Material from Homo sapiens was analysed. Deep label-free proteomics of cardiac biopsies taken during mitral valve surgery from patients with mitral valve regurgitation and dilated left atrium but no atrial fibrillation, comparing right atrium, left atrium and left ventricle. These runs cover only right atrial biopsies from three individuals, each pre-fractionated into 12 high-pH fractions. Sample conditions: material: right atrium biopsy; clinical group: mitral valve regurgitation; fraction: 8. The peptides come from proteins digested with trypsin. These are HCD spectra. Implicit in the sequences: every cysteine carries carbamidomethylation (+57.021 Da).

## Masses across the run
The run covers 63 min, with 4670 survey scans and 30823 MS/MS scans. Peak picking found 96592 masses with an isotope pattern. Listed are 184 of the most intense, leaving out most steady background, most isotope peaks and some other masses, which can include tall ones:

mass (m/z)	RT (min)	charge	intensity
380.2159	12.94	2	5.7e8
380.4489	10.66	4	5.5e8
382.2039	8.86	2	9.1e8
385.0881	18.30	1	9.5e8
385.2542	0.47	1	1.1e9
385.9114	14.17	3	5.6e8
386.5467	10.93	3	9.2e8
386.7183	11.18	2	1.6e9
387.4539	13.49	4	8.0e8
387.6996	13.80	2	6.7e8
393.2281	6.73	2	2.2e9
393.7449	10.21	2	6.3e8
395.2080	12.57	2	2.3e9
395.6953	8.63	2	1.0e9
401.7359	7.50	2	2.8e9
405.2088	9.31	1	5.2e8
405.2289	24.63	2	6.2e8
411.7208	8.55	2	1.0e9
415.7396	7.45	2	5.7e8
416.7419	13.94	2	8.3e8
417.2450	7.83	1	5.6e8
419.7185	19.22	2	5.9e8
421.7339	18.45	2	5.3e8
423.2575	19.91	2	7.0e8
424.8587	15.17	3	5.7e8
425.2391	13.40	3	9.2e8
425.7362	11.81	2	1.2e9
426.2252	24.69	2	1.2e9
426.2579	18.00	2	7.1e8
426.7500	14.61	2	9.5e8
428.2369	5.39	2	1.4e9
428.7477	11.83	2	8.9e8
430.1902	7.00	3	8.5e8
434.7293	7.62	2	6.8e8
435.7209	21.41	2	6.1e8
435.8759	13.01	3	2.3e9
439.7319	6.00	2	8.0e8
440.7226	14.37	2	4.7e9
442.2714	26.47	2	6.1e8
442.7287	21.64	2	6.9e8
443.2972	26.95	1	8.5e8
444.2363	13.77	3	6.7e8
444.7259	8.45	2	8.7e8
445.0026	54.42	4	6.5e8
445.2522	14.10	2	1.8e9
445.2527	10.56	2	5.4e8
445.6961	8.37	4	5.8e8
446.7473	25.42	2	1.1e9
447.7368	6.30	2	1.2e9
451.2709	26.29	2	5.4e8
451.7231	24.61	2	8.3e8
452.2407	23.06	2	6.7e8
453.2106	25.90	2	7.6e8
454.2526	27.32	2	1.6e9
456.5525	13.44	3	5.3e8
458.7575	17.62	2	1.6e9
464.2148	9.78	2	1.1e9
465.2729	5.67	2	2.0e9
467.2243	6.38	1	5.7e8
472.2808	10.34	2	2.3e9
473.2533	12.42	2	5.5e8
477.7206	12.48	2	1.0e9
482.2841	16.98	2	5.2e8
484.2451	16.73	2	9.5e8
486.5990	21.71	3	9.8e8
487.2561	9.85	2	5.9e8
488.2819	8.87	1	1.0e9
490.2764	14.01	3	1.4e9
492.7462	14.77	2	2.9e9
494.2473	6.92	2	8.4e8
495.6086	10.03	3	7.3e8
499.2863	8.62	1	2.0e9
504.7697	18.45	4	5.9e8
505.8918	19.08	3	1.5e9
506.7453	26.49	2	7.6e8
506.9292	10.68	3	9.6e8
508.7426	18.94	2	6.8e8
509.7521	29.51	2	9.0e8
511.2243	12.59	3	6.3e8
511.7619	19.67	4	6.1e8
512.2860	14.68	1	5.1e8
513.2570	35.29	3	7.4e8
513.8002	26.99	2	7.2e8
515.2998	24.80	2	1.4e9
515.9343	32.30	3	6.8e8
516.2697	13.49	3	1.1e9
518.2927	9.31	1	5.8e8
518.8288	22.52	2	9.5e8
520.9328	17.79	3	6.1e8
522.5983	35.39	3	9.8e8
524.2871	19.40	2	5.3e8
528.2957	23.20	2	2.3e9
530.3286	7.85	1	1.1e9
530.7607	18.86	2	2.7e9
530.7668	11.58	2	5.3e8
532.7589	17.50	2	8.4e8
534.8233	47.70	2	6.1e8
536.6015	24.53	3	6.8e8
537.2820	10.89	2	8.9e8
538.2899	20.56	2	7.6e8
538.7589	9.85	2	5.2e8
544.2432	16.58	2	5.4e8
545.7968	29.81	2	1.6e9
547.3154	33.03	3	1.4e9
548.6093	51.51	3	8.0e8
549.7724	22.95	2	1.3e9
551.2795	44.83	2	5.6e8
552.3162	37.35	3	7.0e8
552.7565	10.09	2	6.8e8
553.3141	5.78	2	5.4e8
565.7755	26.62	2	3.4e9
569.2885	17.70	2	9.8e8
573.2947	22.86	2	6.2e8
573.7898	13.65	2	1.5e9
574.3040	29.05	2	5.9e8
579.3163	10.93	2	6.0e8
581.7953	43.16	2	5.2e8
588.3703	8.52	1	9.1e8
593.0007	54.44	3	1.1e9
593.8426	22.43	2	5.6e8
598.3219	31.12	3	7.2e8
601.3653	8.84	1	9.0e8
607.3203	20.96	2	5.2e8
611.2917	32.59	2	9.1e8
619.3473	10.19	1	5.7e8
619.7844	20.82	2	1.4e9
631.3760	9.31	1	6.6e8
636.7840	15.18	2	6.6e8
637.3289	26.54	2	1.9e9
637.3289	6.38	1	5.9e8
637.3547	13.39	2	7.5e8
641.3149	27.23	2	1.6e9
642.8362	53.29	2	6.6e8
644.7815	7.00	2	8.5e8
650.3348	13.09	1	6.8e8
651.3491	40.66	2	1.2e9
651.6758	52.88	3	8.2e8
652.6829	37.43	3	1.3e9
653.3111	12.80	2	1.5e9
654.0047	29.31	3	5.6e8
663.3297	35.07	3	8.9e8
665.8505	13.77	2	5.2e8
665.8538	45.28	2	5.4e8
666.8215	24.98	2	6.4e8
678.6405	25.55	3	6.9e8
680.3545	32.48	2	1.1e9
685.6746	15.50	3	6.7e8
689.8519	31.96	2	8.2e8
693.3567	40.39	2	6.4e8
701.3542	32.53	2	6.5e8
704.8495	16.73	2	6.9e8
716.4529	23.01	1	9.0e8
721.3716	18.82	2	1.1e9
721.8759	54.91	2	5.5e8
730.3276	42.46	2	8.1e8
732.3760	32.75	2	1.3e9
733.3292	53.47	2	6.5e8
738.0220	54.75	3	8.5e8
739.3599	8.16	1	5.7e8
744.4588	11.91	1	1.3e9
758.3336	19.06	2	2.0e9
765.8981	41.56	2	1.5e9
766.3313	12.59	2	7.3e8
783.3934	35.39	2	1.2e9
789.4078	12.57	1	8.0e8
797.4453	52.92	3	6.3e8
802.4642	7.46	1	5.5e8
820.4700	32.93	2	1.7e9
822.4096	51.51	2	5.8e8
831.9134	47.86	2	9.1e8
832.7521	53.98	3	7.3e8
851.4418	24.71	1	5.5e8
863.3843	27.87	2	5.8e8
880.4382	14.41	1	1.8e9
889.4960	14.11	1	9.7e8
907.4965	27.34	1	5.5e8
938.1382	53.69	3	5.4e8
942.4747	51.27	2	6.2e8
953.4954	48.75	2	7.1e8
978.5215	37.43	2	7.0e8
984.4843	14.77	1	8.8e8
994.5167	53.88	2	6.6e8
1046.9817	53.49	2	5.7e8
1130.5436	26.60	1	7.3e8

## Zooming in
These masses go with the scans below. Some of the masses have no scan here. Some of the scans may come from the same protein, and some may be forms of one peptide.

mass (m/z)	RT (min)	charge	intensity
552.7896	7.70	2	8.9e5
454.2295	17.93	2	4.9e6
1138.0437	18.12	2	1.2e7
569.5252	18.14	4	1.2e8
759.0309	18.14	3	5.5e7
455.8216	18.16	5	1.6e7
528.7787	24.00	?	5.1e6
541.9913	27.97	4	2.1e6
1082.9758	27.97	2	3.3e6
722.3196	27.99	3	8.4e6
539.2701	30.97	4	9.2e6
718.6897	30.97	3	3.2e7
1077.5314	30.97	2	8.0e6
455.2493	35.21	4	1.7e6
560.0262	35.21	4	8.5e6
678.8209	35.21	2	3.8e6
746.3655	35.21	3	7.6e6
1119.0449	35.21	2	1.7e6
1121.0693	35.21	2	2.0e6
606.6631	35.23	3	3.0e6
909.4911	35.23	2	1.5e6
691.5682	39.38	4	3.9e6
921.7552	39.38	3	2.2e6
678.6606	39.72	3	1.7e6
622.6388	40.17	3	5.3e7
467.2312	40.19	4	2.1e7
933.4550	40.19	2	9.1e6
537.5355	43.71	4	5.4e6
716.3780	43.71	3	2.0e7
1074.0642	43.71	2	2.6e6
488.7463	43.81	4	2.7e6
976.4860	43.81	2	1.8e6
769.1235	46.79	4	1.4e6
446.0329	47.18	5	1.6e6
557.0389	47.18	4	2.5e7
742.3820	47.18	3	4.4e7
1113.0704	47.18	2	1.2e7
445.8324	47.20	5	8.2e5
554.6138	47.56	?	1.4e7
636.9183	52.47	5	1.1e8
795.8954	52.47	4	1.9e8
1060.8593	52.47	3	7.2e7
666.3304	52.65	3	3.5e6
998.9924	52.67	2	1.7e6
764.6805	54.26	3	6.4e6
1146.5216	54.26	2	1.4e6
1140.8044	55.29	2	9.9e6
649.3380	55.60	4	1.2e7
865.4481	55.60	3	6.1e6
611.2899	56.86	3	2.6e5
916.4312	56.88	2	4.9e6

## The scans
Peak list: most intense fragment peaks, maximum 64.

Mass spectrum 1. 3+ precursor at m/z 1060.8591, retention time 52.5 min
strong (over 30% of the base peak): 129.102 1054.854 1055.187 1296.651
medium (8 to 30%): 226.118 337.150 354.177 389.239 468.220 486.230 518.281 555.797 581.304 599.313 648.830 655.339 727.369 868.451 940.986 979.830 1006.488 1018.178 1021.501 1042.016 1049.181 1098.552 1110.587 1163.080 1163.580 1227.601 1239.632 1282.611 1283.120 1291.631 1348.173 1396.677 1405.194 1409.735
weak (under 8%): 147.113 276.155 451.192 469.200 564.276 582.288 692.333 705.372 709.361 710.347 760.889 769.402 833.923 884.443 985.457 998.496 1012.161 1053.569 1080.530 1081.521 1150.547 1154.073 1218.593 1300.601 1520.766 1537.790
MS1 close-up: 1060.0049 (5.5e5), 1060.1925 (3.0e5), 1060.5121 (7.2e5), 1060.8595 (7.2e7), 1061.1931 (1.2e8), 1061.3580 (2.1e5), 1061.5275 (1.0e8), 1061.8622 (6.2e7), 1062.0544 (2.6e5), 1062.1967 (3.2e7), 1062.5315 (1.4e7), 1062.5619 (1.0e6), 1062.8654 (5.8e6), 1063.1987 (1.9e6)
Fragment annotation:
prec-NH3+++ 1055.187
y12 1296.651
prec-H2O+++ 1054.854
y1-H2O 129.102
y22++ 1227.601
y25++ 1405.194
y10 1110.587
y23-NH3++ 1283.120
y19++ 1042.016
y21++ isotope 1163.580
y24++ 1348.173
y5 655.339
y23++ 1291.631
y13 1409.735
y3 389.239
y26+++ 979.830
y17++ 940.986
y4 518.281
b4 486.230
y21++ 1163.080
b5 599.313
b25++ 1396.677
y12++ 648.830
b4-H2O 468.220
b5-H2O 581.304
y7 868.451
b6 727.369
y10++ 555.797
b3-H2O 354.177
y11 1239.632
y9 1053.569
y13++ 705.372
y22-H2O++ 1218.593
y16++ 884.443
y14-NH3++ 760.889
y2 276.155
b4-NH3 469.200
y14++ 769.402
b9-NH3 1081.521
b11 1300.601
b6-H2O 709.361
y21-H2O++ 1154.073
y15++ 833.923
b6-NH3 710.347
y14 1537.790
y1 147.113
y18++ 998.496
b9-H2O 1080.530
y14-NH3 1520.766
b8 985.457
b5-NH3 582.288
Putative IDs:
- ENKNLQEEISDLTEQLGEGGKNVHELEK (0.99)

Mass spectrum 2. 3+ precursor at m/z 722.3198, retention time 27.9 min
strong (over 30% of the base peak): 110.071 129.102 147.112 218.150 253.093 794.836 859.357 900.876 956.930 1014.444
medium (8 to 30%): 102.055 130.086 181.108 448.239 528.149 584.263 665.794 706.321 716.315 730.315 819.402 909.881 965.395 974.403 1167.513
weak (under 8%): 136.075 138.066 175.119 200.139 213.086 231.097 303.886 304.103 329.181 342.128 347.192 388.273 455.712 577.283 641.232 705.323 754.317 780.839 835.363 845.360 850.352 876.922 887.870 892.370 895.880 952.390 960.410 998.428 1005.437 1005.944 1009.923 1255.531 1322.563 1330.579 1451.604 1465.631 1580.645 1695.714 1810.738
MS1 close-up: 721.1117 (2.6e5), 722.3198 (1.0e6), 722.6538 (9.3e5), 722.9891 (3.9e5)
Fragment annotation:
imm. H 110.071
y2 218.150
y16++ 1014.444
b2 253.093
y1-H2O 129.102
y1 147.112
y15++ 956.930
b13++ 859.357
b12++ 794.836
b14-H2O++ 900.876
b11++ 730.315
y1-NH3 130.086
b15++ 974.403
b14++ 909.881
prec-H2O+++ 716.315
b4 528.149
b15-H2O++ 965.395
imm. E 102.055
y13++ 819.402
y4 448.239
b9 1167.513
b10++ 665.794
b9++ 584.263
y6 706.321
y2-H2O 200.139
y3-H2O 329.181
y16-H2O++ isotope 1005.944
b5 641.232
b16++ 1009.923
y5 577.283
imm. Y 136.075
b13-H2O++ 850.352
y3 347.192
y14++ 876.922
int. ET 231.097
b6 754.317
b7++ 455.712
y16-H2O++ 1005.437
y7 835.363
y8 998.428
b10 1330.579
int. ET-H2O 213.086
y10 1255.531
Putative IDs:
- HDCDLLREQYEEETEAK (0.99)

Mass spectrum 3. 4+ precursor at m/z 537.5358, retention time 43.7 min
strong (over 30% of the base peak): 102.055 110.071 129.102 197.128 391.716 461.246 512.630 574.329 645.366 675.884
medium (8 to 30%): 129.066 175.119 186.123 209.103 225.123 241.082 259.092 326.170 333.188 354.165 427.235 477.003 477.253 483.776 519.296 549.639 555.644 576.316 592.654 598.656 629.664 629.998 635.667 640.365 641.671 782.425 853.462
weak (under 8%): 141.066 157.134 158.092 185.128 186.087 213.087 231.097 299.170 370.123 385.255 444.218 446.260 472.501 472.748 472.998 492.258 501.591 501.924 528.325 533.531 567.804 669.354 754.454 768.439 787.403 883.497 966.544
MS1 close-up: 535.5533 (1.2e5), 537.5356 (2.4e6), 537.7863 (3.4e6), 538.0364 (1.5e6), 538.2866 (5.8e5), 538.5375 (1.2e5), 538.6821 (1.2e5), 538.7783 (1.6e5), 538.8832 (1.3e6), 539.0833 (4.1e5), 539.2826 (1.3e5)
Fragment annotation:
a2 197.128
y6 645.366
y5 574.329
imm. E 102.055
imm. H 110.071
y4 461.246
y7++ 391.716
y15+++ 512.630
y13++ 675.884
b2 225.123
y7 782.425
y17+++ 598.656
y8 853.462
int. EE 259.092
int. EE-H2O 241.082
y11++ 576.316
b3 354.165
y16+++ 555.644
y18+++ 641.671
y3 333.188
y8++ 427.235
y12++ 640.365
y10++ 519.296
y1 175.119
int. GK 186.123
y9++ 483.776
a3 326.170
int. AH 209.103
y1-NH3 158.092
int. NAL 299.170
y15++ 768.439
int. AL-CO 157.134
int. GKAK 385.255
int. NA 186.087
b14+++ isotope 501.924
b15++ 787.403
int. EE-CO 231.097
b14+++ 501.591
int. AL 185.128
y11-NH3++ 567.804
y9 966.544
y4-NH3 444.218
Putative IDs:
- [-17.0265]-QLEEEGKAKNALAHALQSAR (0.99)

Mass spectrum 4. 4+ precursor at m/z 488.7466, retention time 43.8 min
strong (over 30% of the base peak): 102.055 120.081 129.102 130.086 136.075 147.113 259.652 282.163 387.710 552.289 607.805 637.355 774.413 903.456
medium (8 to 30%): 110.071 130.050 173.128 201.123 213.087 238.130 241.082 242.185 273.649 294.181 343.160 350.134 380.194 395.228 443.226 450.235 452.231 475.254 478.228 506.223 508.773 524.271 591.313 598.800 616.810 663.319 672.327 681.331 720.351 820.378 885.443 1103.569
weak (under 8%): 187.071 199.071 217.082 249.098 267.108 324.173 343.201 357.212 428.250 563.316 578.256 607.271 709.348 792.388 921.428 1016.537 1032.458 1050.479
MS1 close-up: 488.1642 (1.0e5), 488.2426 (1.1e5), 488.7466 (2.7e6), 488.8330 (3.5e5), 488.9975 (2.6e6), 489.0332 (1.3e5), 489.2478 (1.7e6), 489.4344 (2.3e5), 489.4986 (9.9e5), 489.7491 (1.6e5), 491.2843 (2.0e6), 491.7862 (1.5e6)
Fragment annotation:
imm. Y 136.075
y1-H2O 129.102
y9++ 552.289
imm. E 102.055
y6 774.413
y1 147.113
imm. F 120.081
y5 637.355
y7 903.456
y10-H2O++ 607.805
y6++ 387.710
y1-NH3 130.086
int. SL-CO 173.128
y11-H2O++ 672.327
y10++ 616.810
imm. H 110.071
y4 524.271
y8++ 508.773
y3 395.228
y2 294.181
y7++ 452.231
y7-H2O++ 443.226
b5 591.313
int. SL 201.123
b6 720.351
y11++ 681.331
int. KN[+0.9840]AY 478.228
b2 242.185
int. LEH 380.194
y7-H2O 885.443
y9 1103.569
int. N[+0.9840]AY 350.134
b4 428.250
y8 1016.537
a5 563.316
int. ES-H2O 199.071
int. ES 217.082
int. N[+0.9840]A 187.071
int. EH 267.108
b3 357.212
int. EH-H2O 249.098
Putative IDs:
- LKN[+0.9840]AYEESLEHLETFK (0.99)

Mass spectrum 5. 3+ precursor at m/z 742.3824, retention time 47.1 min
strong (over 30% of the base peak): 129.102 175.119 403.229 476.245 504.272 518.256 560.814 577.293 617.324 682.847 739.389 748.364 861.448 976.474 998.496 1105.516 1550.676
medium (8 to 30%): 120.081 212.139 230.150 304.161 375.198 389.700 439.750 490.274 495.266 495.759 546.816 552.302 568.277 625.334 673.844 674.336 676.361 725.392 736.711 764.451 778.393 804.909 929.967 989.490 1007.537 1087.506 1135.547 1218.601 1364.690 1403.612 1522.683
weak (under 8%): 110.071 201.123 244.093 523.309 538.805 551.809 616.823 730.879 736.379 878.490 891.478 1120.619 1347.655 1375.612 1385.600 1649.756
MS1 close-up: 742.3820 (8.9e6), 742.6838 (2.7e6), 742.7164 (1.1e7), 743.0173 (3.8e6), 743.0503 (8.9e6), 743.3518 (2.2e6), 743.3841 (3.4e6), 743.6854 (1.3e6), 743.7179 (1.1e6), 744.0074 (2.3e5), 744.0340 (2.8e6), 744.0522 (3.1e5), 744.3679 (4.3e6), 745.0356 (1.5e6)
Fragment annotation:
y9 1105.516
y6 748.364
y16++ 998.496
b8++ 504.272
y8 976.474
y5 617.324
b11++ 682.847
y7 861.448
b9++ 560.814
y3 403.229
y4 518.256
y1 175.119
b12++ 739.389
y10 1218.601
b2 230.150
b10++ 625.334
b8 1007.537
y2 304.161
b8-NH3++ 495.759
y15++ 929.967
y9-H2O 1087.506
b7++ 439.750
b13++ 804.909
b11 1364.690
b6 764.451
prec-NH3+++ 736.711
b8-H2O++ 495.266
b9-NH3++ 552.302
b11-H2O++ 673.844
y16-H2O++ 989.490
b2-H2O 212.139
b12-NH3++ 730.879
b9 1120.619
b4 523.309
b9-H2O++ 551.809
b7 878.490
b10-NH3++ 616.823
y11 1347.655
int. NE 244.093
imm. H 110.071
prec-H2O+++ 736.379
Putative IDs:
- TKHRLQNEIEDLMVDVER (0.99)

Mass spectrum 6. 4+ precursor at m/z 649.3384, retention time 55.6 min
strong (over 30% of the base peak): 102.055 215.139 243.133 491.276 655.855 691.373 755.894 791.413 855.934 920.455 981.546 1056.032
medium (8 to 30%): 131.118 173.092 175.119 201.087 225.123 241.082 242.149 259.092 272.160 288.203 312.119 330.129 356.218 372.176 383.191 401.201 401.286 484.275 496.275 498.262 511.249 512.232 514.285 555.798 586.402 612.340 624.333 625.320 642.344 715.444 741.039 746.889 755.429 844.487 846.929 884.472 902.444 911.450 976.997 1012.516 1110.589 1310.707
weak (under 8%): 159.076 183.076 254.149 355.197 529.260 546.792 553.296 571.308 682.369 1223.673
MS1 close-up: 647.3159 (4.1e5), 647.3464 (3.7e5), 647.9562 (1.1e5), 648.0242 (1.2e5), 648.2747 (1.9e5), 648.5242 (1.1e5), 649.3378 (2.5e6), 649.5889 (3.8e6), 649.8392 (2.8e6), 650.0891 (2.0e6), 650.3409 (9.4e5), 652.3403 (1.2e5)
Fragment annotation:
b2 243.133
y12++ 691.373
y14++ 791.413
y13++ 755.894
y11++ 655.855
a2 215.139
y15++ 855.934
imm. E 102.055
y16++ 920.455
y8 981.546
y8++ 491.276
y19++ 1056.032
b6 642.344
int. LQ 242.149
y7 844.487
y13-H2O++ 746.889
y10++ 612.340
int. EA 201.087
y15-H2O++ 846.929
y17++ 976.997
y9 1110.589
y9++ 555.798
y6 715.444
y16-H2O++ 911.450
y5 586.402
y1 175.119
int. EE 259.092
b3 356.218
int. SALE 401.201
b7 755.429
b6-H2O 624.333
b2-H2O 225.123
int. SAL 272.160
int. EA-CO 173.092
b8 884.472
y3 401.286
y18++ 1012.516
int. EEA-H2O 312.119
y11 1310.707
int. EE-H2O 241.082
b4 484.275
int. EEA 330.129
int. LEE 372.176
y2 288.203
b6-NH3 625.320
int. SAL-H2O 254.149
y12-H2O++ 682.369
y9-H2O++ 546.792
int. SA 159.076
y10 1223.673
b5 571.308
b5-H2O 553.296
int. EA-H2O 183.076
Putative IDs:
- LELQSALEEAEASLEHEEGKILR (0.99)

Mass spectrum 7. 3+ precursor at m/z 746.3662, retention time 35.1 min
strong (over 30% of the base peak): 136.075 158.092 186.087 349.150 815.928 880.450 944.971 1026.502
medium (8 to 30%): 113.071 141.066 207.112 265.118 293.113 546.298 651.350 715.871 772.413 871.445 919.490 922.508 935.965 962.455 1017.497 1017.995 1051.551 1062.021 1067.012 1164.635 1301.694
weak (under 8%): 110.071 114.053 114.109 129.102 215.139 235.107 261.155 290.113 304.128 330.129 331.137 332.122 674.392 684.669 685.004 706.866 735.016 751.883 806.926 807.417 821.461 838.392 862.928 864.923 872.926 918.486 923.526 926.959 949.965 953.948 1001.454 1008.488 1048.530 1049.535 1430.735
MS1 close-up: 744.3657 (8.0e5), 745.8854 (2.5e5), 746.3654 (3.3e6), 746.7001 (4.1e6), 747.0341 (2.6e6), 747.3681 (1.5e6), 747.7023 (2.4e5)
Fragment annotation:
y16++ 1026.502
a2 158.092
y15++ 944.971
imm. Y 136.075
y14++ 880.450
b2 186.087
y13++ 815.928
b3 349.150
y15-H2O++ 935.965
y16-NH3++ 1017.995
y8 1051.551
y10++ 651.350
y9 1164.635
y14-H2O++ 871.445
y7 922.508
y10 1301.694
int. YE 293.113
y12++ 772.413
y16-H2O++ 1017.497
y11++ 715.871
int. YE-CO 265.118
int. AY-CO 207.112
y17++ 1062.021
y4 546.298
y13-NH3++ 807.417
y6 821.461
y16+++ isotope 685.004
y1-H2O 129.102
y11 1430.735
y5 674.392
b3-NH3 332.122
imm. H 110.071
b3-H2O 331.137
int. AY 235.107
y2 261.155
y16+++ 684.669
y11-H2O++ 706.866
y13-H2O++ 806.926
Putative IDs:
- NAYEESLEHLETFKRENK (0.99)

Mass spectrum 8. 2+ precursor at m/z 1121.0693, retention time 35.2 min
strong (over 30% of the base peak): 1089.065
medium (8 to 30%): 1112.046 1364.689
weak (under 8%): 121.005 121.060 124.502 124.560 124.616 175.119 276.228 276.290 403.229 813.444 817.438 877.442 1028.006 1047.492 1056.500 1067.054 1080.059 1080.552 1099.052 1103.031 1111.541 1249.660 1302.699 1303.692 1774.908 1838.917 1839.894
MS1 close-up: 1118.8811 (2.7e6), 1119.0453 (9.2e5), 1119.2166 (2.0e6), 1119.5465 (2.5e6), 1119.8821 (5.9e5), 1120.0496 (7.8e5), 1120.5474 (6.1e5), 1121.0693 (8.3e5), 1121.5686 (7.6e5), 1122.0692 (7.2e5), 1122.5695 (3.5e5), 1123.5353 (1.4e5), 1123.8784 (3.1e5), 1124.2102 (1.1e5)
Relative to scan 5, this peptide measures about 16.00 Da heavier. Recurring here: that scan's b11, y1 and y3. Shifted by that mass: scan 5's y7 to 877.442.
Fragment annotation:
prec-CH4SO++ 1089.065
b11 1364.689
y3 403.229
y7 877.442
y7-CH4SO 813.444
y1 175.119
b15-CH4SO 1774.908
b15 1838.917
b10 1249.660
Putative IDs:
- TKHRLQNEIEDLM[+15.9949]VDVER (0.60)
- something unlisted (0.40)

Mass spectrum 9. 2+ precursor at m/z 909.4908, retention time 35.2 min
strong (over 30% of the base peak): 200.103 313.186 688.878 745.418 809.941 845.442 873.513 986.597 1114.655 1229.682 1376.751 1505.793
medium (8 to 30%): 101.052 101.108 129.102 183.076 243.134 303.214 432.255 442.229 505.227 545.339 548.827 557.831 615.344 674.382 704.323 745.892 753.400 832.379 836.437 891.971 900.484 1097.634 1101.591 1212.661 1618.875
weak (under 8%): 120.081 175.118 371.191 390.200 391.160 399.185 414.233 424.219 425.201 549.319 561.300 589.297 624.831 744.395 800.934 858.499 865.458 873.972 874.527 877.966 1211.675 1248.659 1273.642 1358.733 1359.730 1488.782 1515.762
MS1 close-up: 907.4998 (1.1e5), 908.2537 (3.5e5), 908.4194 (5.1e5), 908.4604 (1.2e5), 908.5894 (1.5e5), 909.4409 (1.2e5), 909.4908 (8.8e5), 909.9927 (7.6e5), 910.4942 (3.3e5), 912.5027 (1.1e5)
Fragment annotation:
b2 200.103
y10 1229.682
y9 1114.655
y11 1376.751
y6 745.418
y13++ 809.941
y8 986.597
y7 873.513
y11++ 688.878
b3 313.186
y12 1505.793
b4 442.229
prec-H2O++ 900.484
y13 1618.875
y10++ 615.344
int. LE 243.134
b2-NH3 183.076
y12++ 753.400
y2 303.214
y4 545.339
y5 674.382
y9++ 557.831
b6 704.323
y1-H2O 129.102
int. LEFN[+0.9840] 505.227
b14++ 836.437
y3 432.255
y10-NH3 1212.661
imm. K 101.108
y9-H2O++ 548.827
y9-NH3 1097.634
b7 832.379
y9-NH3++ 549.319
b5 589.297
b11 1273.642
y12-H2O++ 744.395
int. LEF 390.200
y13-H2O++ 800.934
y10-H2O 1211.675
y11-NH3 1359.730
y14++ 873.972
a5 561.300
imm. F 120.081
a4 414.233
y14-NH3++ 865.458
int. FN[+0.9840]Q 391.160
y11-H2O 1358.733
b13 1515.762
b4-NH3 425.201
b4-H2O 424.219
int. QLE 371.191
Putative IDs:
- AQLEFN[+0.9840]QIKAEIERK (0.99)

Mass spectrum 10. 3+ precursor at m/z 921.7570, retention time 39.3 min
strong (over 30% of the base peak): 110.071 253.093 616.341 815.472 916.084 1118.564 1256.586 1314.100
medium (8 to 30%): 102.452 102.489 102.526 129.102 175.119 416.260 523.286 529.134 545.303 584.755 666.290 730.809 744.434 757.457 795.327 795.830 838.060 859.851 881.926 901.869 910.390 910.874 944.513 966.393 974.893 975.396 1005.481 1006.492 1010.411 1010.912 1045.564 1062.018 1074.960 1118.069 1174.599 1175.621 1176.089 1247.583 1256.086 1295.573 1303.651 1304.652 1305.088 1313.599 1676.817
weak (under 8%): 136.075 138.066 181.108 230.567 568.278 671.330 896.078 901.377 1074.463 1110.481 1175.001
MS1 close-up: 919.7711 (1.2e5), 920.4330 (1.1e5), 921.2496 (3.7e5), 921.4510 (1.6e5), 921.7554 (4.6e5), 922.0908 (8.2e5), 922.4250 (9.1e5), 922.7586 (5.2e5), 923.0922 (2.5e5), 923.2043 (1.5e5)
Against scan 2, the neutral mass is about 598.31 Da heavier. The peaks in common include that scan's b2. Moved by the same mass, divided by the ion's charge: scan 2's y13++ to 1118.564 (y18++ here), y15++ to 1256.086 (y20++ here), y16++ to 1313.599 (y21++ here).
Fragment annotation:
imm. H 110.071
prec-NH3+++ 916.084
b2 253.093
y5 616.341
y7 815.472
y18++ 1118.564
y6 744.434
b12++ isotope 795.830
y1 175.119
y20++ 1256.086
b13++ 859.851
y21++ 1313.599
y9 1045.564
b11++ 730.809
b16++ isotope 1010.912
b15++ isotope 975.396
y8 944.513
b12++ 795.327
y3 416.260
b15-NH3++ 966.393
b15++ 974.893
b14-NH3++ 901.869
y11 isotope 1304.652
y9++ 523.286
y17++ 1062.018
y11 1303.651
y4 545.303
b17++ isotope 1074.960
b16++ 1010.411
b9++ 584.755
b10++ 666.290
y20-NH3++ 1247.583
y21-NH3++ 1305.088
y16++ 1005.481
y10 1174.599
imm. Y 136.075
b14-H2O++ 901.377
b17++ 1074.463
Putative IDs:
- HDCDLLREQ[+0.9840]YEEETEAKAELQR (0.90)

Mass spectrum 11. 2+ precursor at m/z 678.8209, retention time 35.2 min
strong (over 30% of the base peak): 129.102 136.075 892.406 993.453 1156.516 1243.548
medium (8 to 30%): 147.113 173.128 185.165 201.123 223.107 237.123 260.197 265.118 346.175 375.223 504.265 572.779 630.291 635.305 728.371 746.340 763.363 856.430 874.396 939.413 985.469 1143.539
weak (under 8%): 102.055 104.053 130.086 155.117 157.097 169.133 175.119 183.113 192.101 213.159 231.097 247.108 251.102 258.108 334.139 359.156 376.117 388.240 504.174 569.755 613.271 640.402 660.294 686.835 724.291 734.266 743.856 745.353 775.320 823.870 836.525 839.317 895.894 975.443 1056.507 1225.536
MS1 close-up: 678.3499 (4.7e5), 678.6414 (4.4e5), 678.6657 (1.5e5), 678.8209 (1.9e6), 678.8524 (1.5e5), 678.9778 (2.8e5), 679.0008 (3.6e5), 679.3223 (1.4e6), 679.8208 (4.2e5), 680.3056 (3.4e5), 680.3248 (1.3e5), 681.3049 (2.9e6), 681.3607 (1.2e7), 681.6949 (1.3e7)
Fragment annotation:
imm. Y 136.075
y8 993.453
y7 892.406
y9 1156.516
y10 1243.548
y1-H2O 129.102
a2 173.128
y2 260.197
b2 201.123
y5 635.305
y6 763.363
int. SY-CO 223.107
y1 147.113
int. YT-CO 237.123
y4 504.265
y6-NH3 746.340
y3 375.223
b3-H2O 346.175
int. YT 265.118
y7-H2O 874.396
y6-H2O 745.353
y1-NH3 130.086
int. TQ[+0.9840]Q 359.156
int. MED 376.117
y10-H2O 1225.536
int. YT-H2O 247.108
int. QMED 504.174
int. TQ[+0.9840] 231.097
int. SY 251.102
y9-H2O++ 569.755
imm. E 102.055
y10-H2O++ 613.271
y8-H2O 975.443
imm. M 104.053
int. Q[+0.9840]Q 258.108
b2-H2O 183.113
Putative IDs:
- LSYTQ[+0.9840]QMEDLK (0.99)

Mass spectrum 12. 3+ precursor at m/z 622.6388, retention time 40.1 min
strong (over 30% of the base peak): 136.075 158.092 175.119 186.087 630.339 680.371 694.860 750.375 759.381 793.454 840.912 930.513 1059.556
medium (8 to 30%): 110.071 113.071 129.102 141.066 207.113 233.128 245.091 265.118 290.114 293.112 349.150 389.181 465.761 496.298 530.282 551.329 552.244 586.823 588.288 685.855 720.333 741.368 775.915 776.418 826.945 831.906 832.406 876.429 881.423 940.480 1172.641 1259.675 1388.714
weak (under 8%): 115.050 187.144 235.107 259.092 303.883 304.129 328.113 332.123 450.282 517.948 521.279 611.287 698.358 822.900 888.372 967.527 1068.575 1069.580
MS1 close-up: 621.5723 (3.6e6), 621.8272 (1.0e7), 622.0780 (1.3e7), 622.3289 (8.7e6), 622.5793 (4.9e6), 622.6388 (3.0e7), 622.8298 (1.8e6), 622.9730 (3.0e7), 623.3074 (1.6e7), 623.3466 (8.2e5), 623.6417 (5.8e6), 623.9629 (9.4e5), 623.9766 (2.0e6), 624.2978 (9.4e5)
Compared with scan 7, the neutral mass is about 371.18 Da lighter. Shared peaks include scan 7's b2 and b3. Shifted by that mass: that scan's y4 to 175.119 (y1 here), y6 to 450.282 (y3 here), y7 to 551.329 (y4 here), y8 to 680.371 (y5 here), y9 to 793.454 (y6 here).
Fragment annotation:
y13++ 840.912
a2 158.092
imm. Y 136.075
y12++ 759.381
y7 930.513
y11++ 694.860
b2 186.087
y6 793.454
y12-H2O++ 750.375
y1 175.119
y5 680.371
y8 1059.556
y10++ 630.339
y11-H2O++ 685.855
y7++ 465.761
b3 349.150
y4 551.329
int. YE 293.112
int. AY-CO 207.113
int. YE-CO 265.118
y10 1259.675
y9++ 586.823
y14++ 876.429
imm. H 110.071
y8++ 530.282
y13-NH3++ 832.406
y13-H2O++ 831.906
y9 1172.641
y11 1388.714
y8-H2O++ 521.279
b3-NH3 332.123
y3 450.282
int. EE 259.092
int. AY 235.107
Putative IDs:
- NAYEESLEHLETFKR (0.99)
Likely interfering peptide: PYQYPALTPEQKKELSDIAHR (4+, m/z 621.83): b3 389.181, y4 496.298, b4 552.244, y6 698.358, b6 720.333, y8 940.480, y9 1068.575

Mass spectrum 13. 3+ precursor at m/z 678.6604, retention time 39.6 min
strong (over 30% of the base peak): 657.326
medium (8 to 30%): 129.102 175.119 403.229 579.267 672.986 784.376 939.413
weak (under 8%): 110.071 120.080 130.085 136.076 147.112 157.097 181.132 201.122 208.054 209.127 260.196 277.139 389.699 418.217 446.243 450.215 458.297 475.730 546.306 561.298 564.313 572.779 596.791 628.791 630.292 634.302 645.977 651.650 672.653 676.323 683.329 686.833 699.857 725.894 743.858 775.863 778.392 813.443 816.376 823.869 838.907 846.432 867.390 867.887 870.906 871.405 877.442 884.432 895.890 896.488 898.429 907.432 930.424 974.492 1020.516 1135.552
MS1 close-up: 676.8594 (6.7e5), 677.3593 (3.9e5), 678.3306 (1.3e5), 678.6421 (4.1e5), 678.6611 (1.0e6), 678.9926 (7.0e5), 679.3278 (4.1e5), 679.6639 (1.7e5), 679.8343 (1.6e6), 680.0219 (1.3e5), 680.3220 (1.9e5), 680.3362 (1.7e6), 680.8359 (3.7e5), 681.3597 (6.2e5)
Fragment annotation:
prec-CH4SO+++ 657.326
y1 175.119
y3 403.229
b9++ 579.267
prec-NH3+++ 672.986
b13++ 816.376
imm. H 110.071
b15++ 930.424
y7-CH4SO 813.443
b6 778.392
y14-CH4SO++ 838.907
prec-H2O+++ 672.653
y10-CH4SO++ 596.791
y14++ isotope 871.405
y14++ 870.906
b6++ 389.699
y10++ 628.791
b8 1020.516
b2-NH3 277.139
b7++ 446.243
y7 877.442
Putative IDs:
- HRLQNEIEDLM[+15.9949]VDVER plus a sodium ion in place of a proton (+21.982 Da), site not determined (0.40)
- something unlisted (0.60)

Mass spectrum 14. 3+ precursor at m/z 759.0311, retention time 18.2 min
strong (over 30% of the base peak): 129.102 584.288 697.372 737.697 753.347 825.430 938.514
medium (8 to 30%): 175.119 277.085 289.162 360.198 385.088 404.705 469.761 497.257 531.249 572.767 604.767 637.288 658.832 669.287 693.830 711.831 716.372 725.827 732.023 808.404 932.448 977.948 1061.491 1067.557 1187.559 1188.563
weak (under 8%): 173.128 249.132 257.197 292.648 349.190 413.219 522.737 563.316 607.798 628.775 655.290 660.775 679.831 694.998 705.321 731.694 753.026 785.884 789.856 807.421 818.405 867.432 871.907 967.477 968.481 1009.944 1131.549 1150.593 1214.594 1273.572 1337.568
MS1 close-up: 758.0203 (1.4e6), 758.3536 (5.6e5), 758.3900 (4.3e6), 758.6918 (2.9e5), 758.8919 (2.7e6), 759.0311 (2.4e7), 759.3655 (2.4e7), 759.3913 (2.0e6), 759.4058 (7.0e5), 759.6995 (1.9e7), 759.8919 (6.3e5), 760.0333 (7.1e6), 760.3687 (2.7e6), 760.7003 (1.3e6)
Fragment annotation:
y7 825.430
y5 584.288
y6 697.372
prec-CH4SO+++ 737.697
prec-NH3+++ 753.347
b2++ 129.102
y8 938.514
b11++ 669.287
y9 1067.557
y4 497.257
y3 360.198
y7-NH3 808.404
b10++ 604.767
b12++ 725.827
y17-CH4SO++ 977.948
y8++ 469.761
y1 175.119
b8 932.448
y2 289.162
b9 1061.491
b9++ 531.249
int. M[+15.9949]E 277.085
y7-NH3++ 404.705
b2 257.197
b13++ 789.856
b6 705.321
y5++ 292.648
b11-CH4SO 1273.572
y7++ 413.219
y4++ 249.132
y10++ 607.798
y10-CH4SO 1150.593
y17++ 1009.944
prec-H2O+++ 753.026
b7 818.405
b11 1337.568
y10 1214.594
y7-H2O 807.421
y13++ 785.884
b11-NH3++ 660.775
y6++ 349.190
y15++ 871.907
b9-NH3++ 522.737
Putative IDs:
- KKM[+15.9949]EGDLNEM[+15.9949]EIQLSHANR (0.99)

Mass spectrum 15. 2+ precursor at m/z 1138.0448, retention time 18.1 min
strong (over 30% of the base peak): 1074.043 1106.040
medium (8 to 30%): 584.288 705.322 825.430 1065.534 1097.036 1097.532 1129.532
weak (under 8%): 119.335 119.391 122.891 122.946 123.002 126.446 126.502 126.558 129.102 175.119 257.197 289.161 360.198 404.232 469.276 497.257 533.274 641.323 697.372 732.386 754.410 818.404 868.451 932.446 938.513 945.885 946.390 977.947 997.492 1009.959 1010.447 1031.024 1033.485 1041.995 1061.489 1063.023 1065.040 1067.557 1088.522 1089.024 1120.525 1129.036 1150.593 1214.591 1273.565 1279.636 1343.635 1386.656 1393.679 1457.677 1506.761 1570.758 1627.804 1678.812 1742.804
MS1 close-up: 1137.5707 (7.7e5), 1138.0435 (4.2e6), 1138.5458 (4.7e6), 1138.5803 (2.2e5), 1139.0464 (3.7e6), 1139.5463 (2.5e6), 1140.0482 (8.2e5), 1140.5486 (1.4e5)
The same neutral mass as scan 14, at another charge and at about the same time. Shared peaks include that scan's y3, y4, y5, y6, y7, y8, y9 and y10.
Fragment annotation:
prec-CH4SO++ 1106.040
prec-NH3++ 1129.532
y5 584.288
y7 825.430
b6 705.322
y4 497.257
y6 697.372
prec-H2O++ 1129.036
y8 938.513
y13 1570.758
b6-CH4SO 641.323
y3 360.198
y13-CH4SO 1506.761
y1 175.119
b4 533.274
y10-CH4SO 1150.593
y12 1457.677
y9 1067.557
y12-CH4SO 1393.679
y10 1214.591
y2 289.161
y15 1742.804
y15-CH4SO 1678.812
y11-CH4SO 1279.636
b7 818.404
b2 257.197
b7-CH4SO 754.410
b8 932.446
y11 1343.635
b9-CH4SO 997.492
b12-CH4SO 1386.656
b4-CH4SO 469.276
b9 1061.489
b11-CH4SO 1273.565
b8-CH4SO 868.451
b14-CH4SO 1627.804
b3 404.232
Putative IDs:
- KKM[+15.9949]EGDLNEM[+15.9949]EIQLSHANR (0.99)

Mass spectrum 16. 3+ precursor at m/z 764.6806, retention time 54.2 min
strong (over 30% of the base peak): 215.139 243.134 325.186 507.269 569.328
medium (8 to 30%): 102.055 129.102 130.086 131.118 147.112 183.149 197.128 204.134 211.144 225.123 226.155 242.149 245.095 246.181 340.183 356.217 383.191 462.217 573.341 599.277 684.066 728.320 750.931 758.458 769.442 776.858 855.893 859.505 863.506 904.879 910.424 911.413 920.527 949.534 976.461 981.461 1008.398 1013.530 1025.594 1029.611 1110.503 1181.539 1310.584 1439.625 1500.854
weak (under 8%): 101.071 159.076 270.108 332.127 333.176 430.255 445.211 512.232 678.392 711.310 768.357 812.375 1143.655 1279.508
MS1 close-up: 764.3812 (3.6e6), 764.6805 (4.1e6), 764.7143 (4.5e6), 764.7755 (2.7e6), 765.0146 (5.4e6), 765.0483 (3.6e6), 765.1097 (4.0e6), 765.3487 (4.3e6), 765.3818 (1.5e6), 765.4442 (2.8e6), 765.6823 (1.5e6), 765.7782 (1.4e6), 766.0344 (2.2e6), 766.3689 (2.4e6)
Compared with scan 6, the neutral mass is about 302.30 Da lighter. Shared peaks include that scan's b2 and b3. Moved by the same mass, divided by the ion's charge: scan 6's y11 to 1008.398 (y8 here), y19++ to 904.879 (y16++ here).
Fragment annotation:
b2 243.134
a2 215.139
y9-H3PO4 981.461
y1-H2O 129.102
int. LQ 242.149
y11-H3PO4 1181.539
b2-H2O 225.123
y16-H3PO4++ 855.893
y10-H3PO4 1110.503
y5 599.277
y1 147.112
y12-H3PO4 1310.584
y2 204.134
imm. E 102.055
y13-H3PO4 1439.625
y6 728.320
y16++ 904.879
y1-NH3 130.086
y14-H3PO4++ 776.858
y8-H3PO4 910.424
b3 356.217
y4 462.217
y18-H3PO4++ 976.461
y8 1008.398
y11 1279.508
y3 333.176
int. SA 159.076
imm. Q 101.071
y15-H3PO4++ 812.375
Putative IDs:
- LELQSALEEAEAS[+79.9663]LEHEEGK (0.98)

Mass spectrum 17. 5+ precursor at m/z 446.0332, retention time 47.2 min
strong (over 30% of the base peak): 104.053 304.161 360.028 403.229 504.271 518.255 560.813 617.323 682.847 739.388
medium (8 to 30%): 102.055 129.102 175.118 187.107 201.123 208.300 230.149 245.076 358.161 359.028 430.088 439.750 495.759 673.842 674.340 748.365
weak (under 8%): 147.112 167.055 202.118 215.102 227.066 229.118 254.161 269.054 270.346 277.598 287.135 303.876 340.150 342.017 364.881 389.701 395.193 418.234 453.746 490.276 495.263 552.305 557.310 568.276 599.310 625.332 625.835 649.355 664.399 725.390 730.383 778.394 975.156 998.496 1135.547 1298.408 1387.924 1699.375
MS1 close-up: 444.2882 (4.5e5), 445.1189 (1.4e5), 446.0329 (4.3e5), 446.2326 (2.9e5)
Fragment annotation:
y4 518.255
b11++ 682.847
b8++ 504.271
y5 617.323
y3 403.229
imm. M 104.053
b9++ 560.813
b12++ 739.388
y2 304.161
y1 175.118
b7++ 439.750
y6 748.365
imm. E 102.055
b11-H2O++ isotope 674.340
int. ED 245.076
b11-H2O++ 673.842
b8-NH3++ 495.759
int. VD-CO 187.107
b2 230.149
int. IED 358.161
int. DL-CO 201.123
int. VD 215.102
int. IED-H2O 340.150
b12-H2O++ 730.383
int. ED-H2O 227.066
b10++ isotope 625.835
b8-H2O++ 495.263
y5-H2O 599.310
b9-NH3++ 552.305
y16++ 998.496
b10++ 625.332
y2-NH3 287.135
int. DL 229.118
y3++ 202.118
Putative IDs:
- TKHRLQNEIEDLMVDVER picked at isotope +1 (0.99)

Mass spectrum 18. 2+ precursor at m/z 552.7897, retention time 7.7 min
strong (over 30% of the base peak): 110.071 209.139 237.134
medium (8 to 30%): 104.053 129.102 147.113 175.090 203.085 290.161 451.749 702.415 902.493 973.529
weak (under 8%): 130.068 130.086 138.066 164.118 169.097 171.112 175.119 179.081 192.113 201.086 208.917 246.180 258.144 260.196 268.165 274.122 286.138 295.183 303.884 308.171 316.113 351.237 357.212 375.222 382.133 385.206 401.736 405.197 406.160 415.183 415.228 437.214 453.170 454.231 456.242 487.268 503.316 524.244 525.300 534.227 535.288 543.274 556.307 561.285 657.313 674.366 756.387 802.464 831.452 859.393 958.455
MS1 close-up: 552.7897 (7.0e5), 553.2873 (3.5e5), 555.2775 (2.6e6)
Fragment annotation:
y1-H2O 129.102
y8 902.493
a2 175.090
b2 203.085
y6 702.415
y1 147.113
imm. M 104.053
y9 973.529
y8++ 451.749
y9++ 487.268
y7 831.452
b3 274.122
y1-NH3 130.086
y2 246.180
y4 503.316
b8 859.393
y3-H2O 357.212
y3 375.222
b9 958.455
Putative IDs:
- MAAEAQKQ[+0.9840]VK (0.98)

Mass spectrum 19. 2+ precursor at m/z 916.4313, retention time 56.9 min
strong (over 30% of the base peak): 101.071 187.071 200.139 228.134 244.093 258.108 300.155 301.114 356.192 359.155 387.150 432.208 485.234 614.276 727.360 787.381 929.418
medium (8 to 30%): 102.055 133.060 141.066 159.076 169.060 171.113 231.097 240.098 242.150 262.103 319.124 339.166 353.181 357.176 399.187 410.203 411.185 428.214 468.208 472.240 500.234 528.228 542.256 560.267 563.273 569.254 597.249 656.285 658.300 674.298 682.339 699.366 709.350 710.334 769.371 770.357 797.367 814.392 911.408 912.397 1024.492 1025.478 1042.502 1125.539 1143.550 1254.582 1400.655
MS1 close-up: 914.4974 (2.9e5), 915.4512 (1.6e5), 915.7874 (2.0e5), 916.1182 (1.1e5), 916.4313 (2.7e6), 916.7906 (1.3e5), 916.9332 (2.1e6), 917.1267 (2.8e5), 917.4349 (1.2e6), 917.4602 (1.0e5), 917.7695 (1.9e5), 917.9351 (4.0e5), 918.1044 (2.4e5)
Fragment annotation:
int. GE 187.071
b5 614.276
b6 727.360
y3-H2O 244.093
b3 356.192
y5 432.208
int. QE 258.108
a2 200.139
imm. Q 101.071
b4 485.234
y4-H2O 301.114
b8 929.418
int. TEQ 359.155
int. QEE 387.150
b2 228.134
int. LGE 300.155
b9 1042.502
b6-NH3 710.334
int. GE-CO 159.076
y4 319.124
y6 560.267
y2 133.060
b5-NH3 597.249
int. LQ 242.150
int. QE-H2O 240.098
int. LTEQ 472.240
y6-H2O 542.256
b10-H2O 1125.539
imm. E 102.055
b10 1143.550
b9-NH3 1025.478
int. LQEE 500.234
y3 262.103
int. LG 171.113
int. EQLG 428.214
b7-NH3 797.367
int. GE-H2O 169.060
b8-H2O 911.408
int. LGEG 357.176
b11-H2O 1254.582
b4-NH3 468.208
b7 814.392
int. TE 231.097
b6-H2O 709.350
b3-NH3 339.166
b8-NH3 912.397
b9-H2O 1024.492
b12 1400.655
a6 699.366
Putative IDs:
- NLQEEISDLTEQLGEGG (0.99)

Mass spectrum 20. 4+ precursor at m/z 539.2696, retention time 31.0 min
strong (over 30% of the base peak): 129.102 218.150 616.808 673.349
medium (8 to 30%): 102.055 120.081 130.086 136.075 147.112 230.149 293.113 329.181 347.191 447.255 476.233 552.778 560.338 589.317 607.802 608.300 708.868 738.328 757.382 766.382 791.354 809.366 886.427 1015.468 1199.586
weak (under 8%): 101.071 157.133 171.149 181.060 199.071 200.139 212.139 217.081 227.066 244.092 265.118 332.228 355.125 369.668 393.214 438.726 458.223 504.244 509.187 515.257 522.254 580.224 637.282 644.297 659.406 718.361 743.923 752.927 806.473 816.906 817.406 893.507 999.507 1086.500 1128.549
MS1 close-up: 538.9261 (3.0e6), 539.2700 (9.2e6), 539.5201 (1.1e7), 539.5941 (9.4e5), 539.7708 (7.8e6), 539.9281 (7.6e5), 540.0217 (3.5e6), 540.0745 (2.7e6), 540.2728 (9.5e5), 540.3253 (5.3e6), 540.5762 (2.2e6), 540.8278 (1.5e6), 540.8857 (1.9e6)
Fragment annotation:
y10++ 616.808
y1-H2O 129.102
y11++ 673.349
y2 218.150
imm. Y 136.075
y12++ 708.868
y1 147.112
y10-NH3++ 608.300
b7 809.366
imm. E 102.055
y10-H2O++ 607.802
b6 738.328
y4 476.233
b2 230.149
int. YE 293.113
y1-NH3 130.086
y13++ 766.382
y3-H2O 329.181
y5 589.317
y3 347.191
y9++ 552.778
b7-H2O 791.354
y13-H2O++ 757.382
b4 522.254
int. YE-CO 265.118
imm. Q 101.071
y6 718.361
y4-H2O 458.223
int. YETD 509.187
b6++ 369.668
y2-H2O 200.139
b3 393.214
int. TD-H2O 199.071
y14++ isotope 817.406
int. TD 217.081
int. QRTE 515.257
b2-H2O 212.139
b4-H2O 504.244
y14++ 816.906
Putative IDs:
- TKYETDAIQRTEELEEAK (0.99)
Likely interfering peptide: EDQGEYSFVIDGKK (3+, m/z 538.93): y3 332.228, y4 447.255, y5 560.338, y6 659.406, y7 806.473, y8 893.507

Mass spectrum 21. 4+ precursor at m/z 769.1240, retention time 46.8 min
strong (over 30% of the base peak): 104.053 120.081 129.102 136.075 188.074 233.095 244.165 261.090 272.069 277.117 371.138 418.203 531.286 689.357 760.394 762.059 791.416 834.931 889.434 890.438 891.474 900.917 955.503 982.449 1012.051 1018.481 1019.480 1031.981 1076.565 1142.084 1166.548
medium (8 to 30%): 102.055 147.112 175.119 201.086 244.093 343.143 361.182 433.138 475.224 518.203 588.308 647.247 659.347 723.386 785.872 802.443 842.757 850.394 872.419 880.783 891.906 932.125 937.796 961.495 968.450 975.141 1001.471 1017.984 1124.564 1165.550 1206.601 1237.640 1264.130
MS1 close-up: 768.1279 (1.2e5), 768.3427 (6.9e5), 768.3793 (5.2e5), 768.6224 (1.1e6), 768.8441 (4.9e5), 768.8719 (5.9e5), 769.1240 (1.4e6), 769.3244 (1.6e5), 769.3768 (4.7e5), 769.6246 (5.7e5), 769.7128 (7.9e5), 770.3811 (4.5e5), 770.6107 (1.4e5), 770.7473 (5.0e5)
Fragment annotation:
a2 233.095
imm. M 104.053
b2 261.090
y17++ 955.503
y15++ 834.931
y19++ 1076.565
y1-H2O 129.102
y20++ 1142.084
y14++ 791.416
y16++ 891.474
y18++ 1012.051
y22+++ 842.757
y25+++ 937.796
y1 147.112
b4 433.138
imm. E 102.055
y21++ 1206.601
Putative IDs:
- MEGDLNEMEIQLSHANRMAAEAQKQVK picked at isotope +2 (0.90)

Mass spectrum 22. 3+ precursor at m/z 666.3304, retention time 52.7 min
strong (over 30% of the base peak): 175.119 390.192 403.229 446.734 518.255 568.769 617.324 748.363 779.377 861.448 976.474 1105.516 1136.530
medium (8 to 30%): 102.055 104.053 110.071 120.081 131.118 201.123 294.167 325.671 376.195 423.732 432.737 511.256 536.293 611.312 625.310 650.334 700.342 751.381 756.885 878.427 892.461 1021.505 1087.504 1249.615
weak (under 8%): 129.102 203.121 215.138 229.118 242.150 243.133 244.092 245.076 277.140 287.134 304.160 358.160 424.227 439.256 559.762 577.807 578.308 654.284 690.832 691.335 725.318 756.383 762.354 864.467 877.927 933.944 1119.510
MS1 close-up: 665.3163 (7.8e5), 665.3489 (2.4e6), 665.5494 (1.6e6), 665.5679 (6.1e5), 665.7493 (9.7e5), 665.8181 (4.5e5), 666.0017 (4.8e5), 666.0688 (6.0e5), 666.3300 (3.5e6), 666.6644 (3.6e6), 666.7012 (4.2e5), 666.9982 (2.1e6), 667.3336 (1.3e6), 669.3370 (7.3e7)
Against scan 5, the neutral mass is about 228.16 Da lighter. The peaks in common include that scan's y2, y3, y4, y5, y6, y7, y8 and y9. Moved by the same mass, divided by the ion's charge: scan 5's b6 to 536.293 (b4 here), b7 to 650.334 (b5 here), b7++ to 325.671 (b5++ here), b8 to 779.377 (b6 here), b8++ to 390.192 (b6++ here).
Fragment annotation:
b9++ 568.769
b6++ 390.192
y6 748.363
b6 779.377
y5 617.324
y8 976.474
y9 1105.516
y4 518.255
b9 1136.530
y3 403.229
y7 861.448
b7++ 446.734
y1 175.119
b7 892.461
b8++ 511.256
imm. E 102.055
a6 751.381
b10++ 625.310
y9-H2O 1087.504
imm. H 110.071
b10 1249.615
b5 650.334
b5++ 325.671
b4 536.293
int. DL-CO 201.123
b8 1021.505
imm. M 104.053
b2 294.167
b9-H2O++ 559.762
int. IED 358.160
int. ED 245.076
int. Q[+0.9840]N 244.092
int. DL 229.118
int. LQ[+0.9840] 243.133
b6-NH3 762.354
b2-NH3 277.140
b11++ isotope 691.335
a7 864.467
y2 304.160
b9-NH3 1119.510
y2-NH3 287.134
b11++ 690.832
int. LQ[+0.9840]-CO 215.138
Putative IDs:
- HRLQ[+0.9840]NEIEDLMVDVER (0.90)
- HRLQN[+0.9840]EIEDLMVDVER (0.05)

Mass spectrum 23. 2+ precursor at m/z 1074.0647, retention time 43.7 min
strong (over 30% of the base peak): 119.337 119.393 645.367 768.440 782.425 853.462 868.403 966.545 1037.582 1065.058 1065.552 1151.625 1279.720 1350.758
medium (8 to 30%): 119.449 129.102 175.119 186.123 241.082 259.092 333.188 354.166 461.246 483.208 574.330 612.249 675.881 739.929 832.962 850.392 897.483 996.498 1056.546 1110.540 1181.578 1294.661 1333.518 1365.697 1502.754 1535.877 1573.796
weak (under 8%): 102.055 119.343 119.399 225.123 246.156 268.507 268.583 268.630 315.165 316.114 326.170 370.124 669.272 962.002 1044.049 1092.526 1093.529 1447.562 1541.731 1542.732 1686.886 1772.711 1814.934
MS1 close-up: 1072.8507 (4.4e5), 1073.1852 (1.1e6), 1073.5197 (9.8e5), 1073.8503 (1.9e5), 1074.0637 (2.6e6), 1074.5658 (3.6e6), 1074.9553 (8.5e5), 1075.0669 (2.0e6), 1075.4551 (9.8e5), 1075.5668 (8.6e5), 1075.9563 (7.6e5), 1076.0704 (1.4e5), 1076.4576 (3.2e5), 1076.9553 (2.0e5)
The same neutral mass as scan 3, in a different charge state and at about the same time. Shared peaks include scan 3's y4, y5, y6, y7, y8, y9, y13++ and y15++.
Fragment annotation:
prec-NH3++ 1065.552
y11 1151.625
y13 1350.758
y7 782.425
y12 1279.720
y8 853.462
y15++ 768.440
y10 1037.582
prec-H2O++ 1065.058
y6 645.367
y9 966.545
b8 868.403
y16++ 832.962
int. EE 259.092
y5 574.330
b9 996.498
y4 461.246
y1 175.119
b13 1365.697
b8-H2O 850.392
b3 354.166
y17++ 897.483
b4 483.208
b12 1294.661
b14 1502.754
y3 333.188
int. GK 186.123
b11 1181.578
y14++ 739.929
y15 1535.877
b15 1573.796
int. EE-H2O 241.082
b5 612.249
y13++ 675.881
b10 1110.540
b16 1686.886
b17 1814.934
b2 225.123
int. EGK 315.165
b10-H2O isotope 1093.529
b10-H2O 1092.526
a3 326.170
y2 246.156
imm. E 102.055
b6 669.272
int. EEG 316.114
y18++ 962.002
Putative IDs:
- [-17.0265]-QLEEEGKAKNALAHALQSAR (0.99)

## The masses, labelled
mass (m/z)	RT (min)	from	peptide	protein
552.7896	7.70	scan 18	MAAEAQKQ[+0.9840]VK	MYH6 (or a close relative)
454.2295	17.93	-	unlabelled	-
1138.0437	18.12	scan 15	KKM[+15.9949]EGDLNEM[+15.9949]EIQLSHANR	MYH6 (or a close relative)
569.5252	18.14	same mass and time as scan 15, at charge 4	KKM[+15.9949]EGDLNEM[+15.9949]EIQLSHANR	MYH6 (or a close relative)
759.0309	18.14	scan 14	KKM[+15.9949]EGDLNEM[+15.9949]EIQLSHANR	MYH6 (or a close relative)
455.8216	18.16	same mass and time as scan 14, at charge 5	KKM[+15.9949]EGDLNEM[+15.9949]EIQLSHANR	MYH6 (or a close relative)
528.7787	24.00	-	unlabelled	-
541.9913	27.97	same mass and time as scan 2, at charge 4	HDCDLLREQYEEETEAK	MYH6 (or a close relative)
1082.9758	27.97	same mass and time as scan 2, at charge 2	HDCDLLREQYEEETEAK	MYH6 (or a close relative)
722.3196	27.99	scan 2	HDCDLLREQYEEETEAK	MYH6 (or a close relative)
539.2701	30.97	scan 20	TKYETDAIQRTEELEEAK	MYH6 (or a close relative)
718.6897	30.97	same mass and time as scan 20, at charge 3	TKYETDAIQRTEELEEAK	MYH6 (or a close relative)
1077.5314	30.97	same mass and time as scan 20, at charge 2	TKYETDAIQRTEELEEAK	MYH6 (or a close relative)
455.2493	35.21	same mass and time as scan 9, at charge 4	AQLEFN[+0.9840]QIKAEIERK	MYH6 (or a close relative)
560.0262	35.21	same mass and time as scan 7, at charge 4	NAYEESLEHLETFKRENK	MYH6 (or a close relative)
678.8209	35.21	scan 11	LSYTQ[+0.9840]QMEDLK	MYH6
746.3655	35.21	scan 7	NAYEESLEHLETFKRENK	MYH6 (or a close relative)
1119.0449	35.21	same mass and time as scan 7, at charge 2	NAYEESLEHLETFKRENK	MYH6 (or a close relative)
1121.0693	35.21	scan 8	TKHRLQNEIEDLM[+15.9949]VDVER (uncertain)	MYH6 (or a close relative), if the peptide is right
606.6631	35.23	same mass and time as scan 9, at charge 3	AQLEFN[+0.9840]QIKAEIERK	MYH6 (or a close relative)
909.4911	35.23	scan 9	AQLEFN[+0.9840]QIKAEIERK	MYH6 (or a close relative)
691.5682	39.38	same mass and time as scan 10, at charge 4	HDCDLLREQ[+0.9840]YEEETEAKAELQR	MYH6 (or a close relative)
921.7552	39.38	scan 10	HDCDLLREQ[+0.9840]YEEETEAKAELQR	MYH6 (or a close relative)
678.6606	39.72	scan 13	HRLQNEIEDLM[+15.9949]VDVER, carrying a sodium ion in place of a proton (+21.982 Da) at an undetermined site (only a guess)	MYH6 (or a close relative), if the peptide is right
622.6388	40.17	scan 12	NAYEESLEHLETFKR	MYH6 (or a close relative)
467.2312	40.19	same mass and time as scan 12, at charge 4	NAYEESLEHLETFKR	MYH6 (or a close relative)
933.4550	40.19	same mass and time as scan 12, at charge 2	NAYEESLEHLETFKR	MYH6 (or a close relative)
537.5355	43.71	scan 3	[-17.0265]-QLEEEGKAKNALAHALQSAR	MYH6
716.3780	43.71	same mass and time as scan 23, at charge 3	[-17.0265]-QLEEEGKAKNALAHALQSAR	MYH6
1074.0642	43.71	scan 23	[-17.0265]-QLEEEGKAKNALAHALQSAR	MYH6
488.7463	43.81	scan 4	LKN[+0.9840]AYEESLEHLETFK	MYH6 (or a close relative)
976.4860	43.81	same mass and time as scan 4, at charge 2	LKN[+0.9840]AYEESLEHLETFK	MYH6 (or a close relative)
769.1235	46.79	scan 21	MEGDLNEMEIQLSHANRMAAEAQKQVK picked at isotope +2	MYH6 (or a close relative)
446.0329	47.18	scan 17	TKHRLQNEIEDLMVDVER picked at isotope +1	MYH6 (or a close relative)
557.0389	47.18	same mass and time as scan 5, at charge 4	TKHRLQNEIEDLMVDVER	MYH6 (or a close relative)
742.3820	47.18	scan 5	TKHRLQNEIEDLMVDVER	MYH6 (or a close relative)
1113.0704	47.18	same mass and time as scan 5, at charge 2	TKHRLQNEIEDLMVDVER	MYH6 (or a close relative)
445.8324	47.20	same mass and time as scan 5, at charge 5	TKHRLQNEIEDLMVDVER	MYH6 (or a close relative)
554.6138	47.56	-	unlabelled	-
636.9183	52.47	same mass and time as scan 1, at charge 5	ENKNLQEEISDLTEQLGEGGKNVHELEK	MYH6
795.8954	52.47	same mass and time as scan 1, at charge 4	ENKNLQEEISDLTEQLGEGGKNVHELEK	MYH6
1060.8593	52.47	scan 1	ENKNLQEEISDLTEQLGEGGKNVHELEK	MYH6
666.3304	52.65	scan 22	HRLQ[+0.9840]NEIEDLMVDVER (site uncertain)	MYH6 (or a close relative)
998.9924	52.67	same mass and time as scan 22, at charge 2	HRLQ[+0.9840]NEIEDLMVDVER (site uncertain)	MYH6 (or a close relative)
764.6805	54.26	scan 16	LELQSALEEAEAS[+79.9663]LEHEEGK	MYH6
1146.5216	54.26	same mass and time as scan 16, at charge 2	LELQSALEEAEAS[+79.9663]LEHEEGK	MYH6
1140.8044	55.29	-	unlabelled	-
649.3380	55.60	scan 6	LELQSALEEAEASLEHEEGKILR	MYH6
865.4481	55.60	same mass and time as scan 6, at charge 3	LELQSALEEAEASLEHEEGKILR	MYH6
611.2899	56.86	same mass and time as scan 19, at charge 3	NLQEEISDLTEQLGEGG	MYH6
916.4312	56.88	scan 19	NLQEEISDLTEQLGEGG	MYH6

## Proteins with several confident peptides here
- Scans 1, 2, 3, 4, 5, 6, 7, 9, 10, 11, 12, 14, 15, 16, 17, 18, 19, 20, 21, 22 and 23: 18 peptides of Myosin-6 (MYH6, P13533). These scans cover residues 1308-1318, 1320-1361, 1375-1392, 1419-1436, 1486-1530, 1540-1577 and 1618-1646 of its 1939 residues. 12 of the peptides could also come from a close relative. Scans 8 and 13 may belong here too.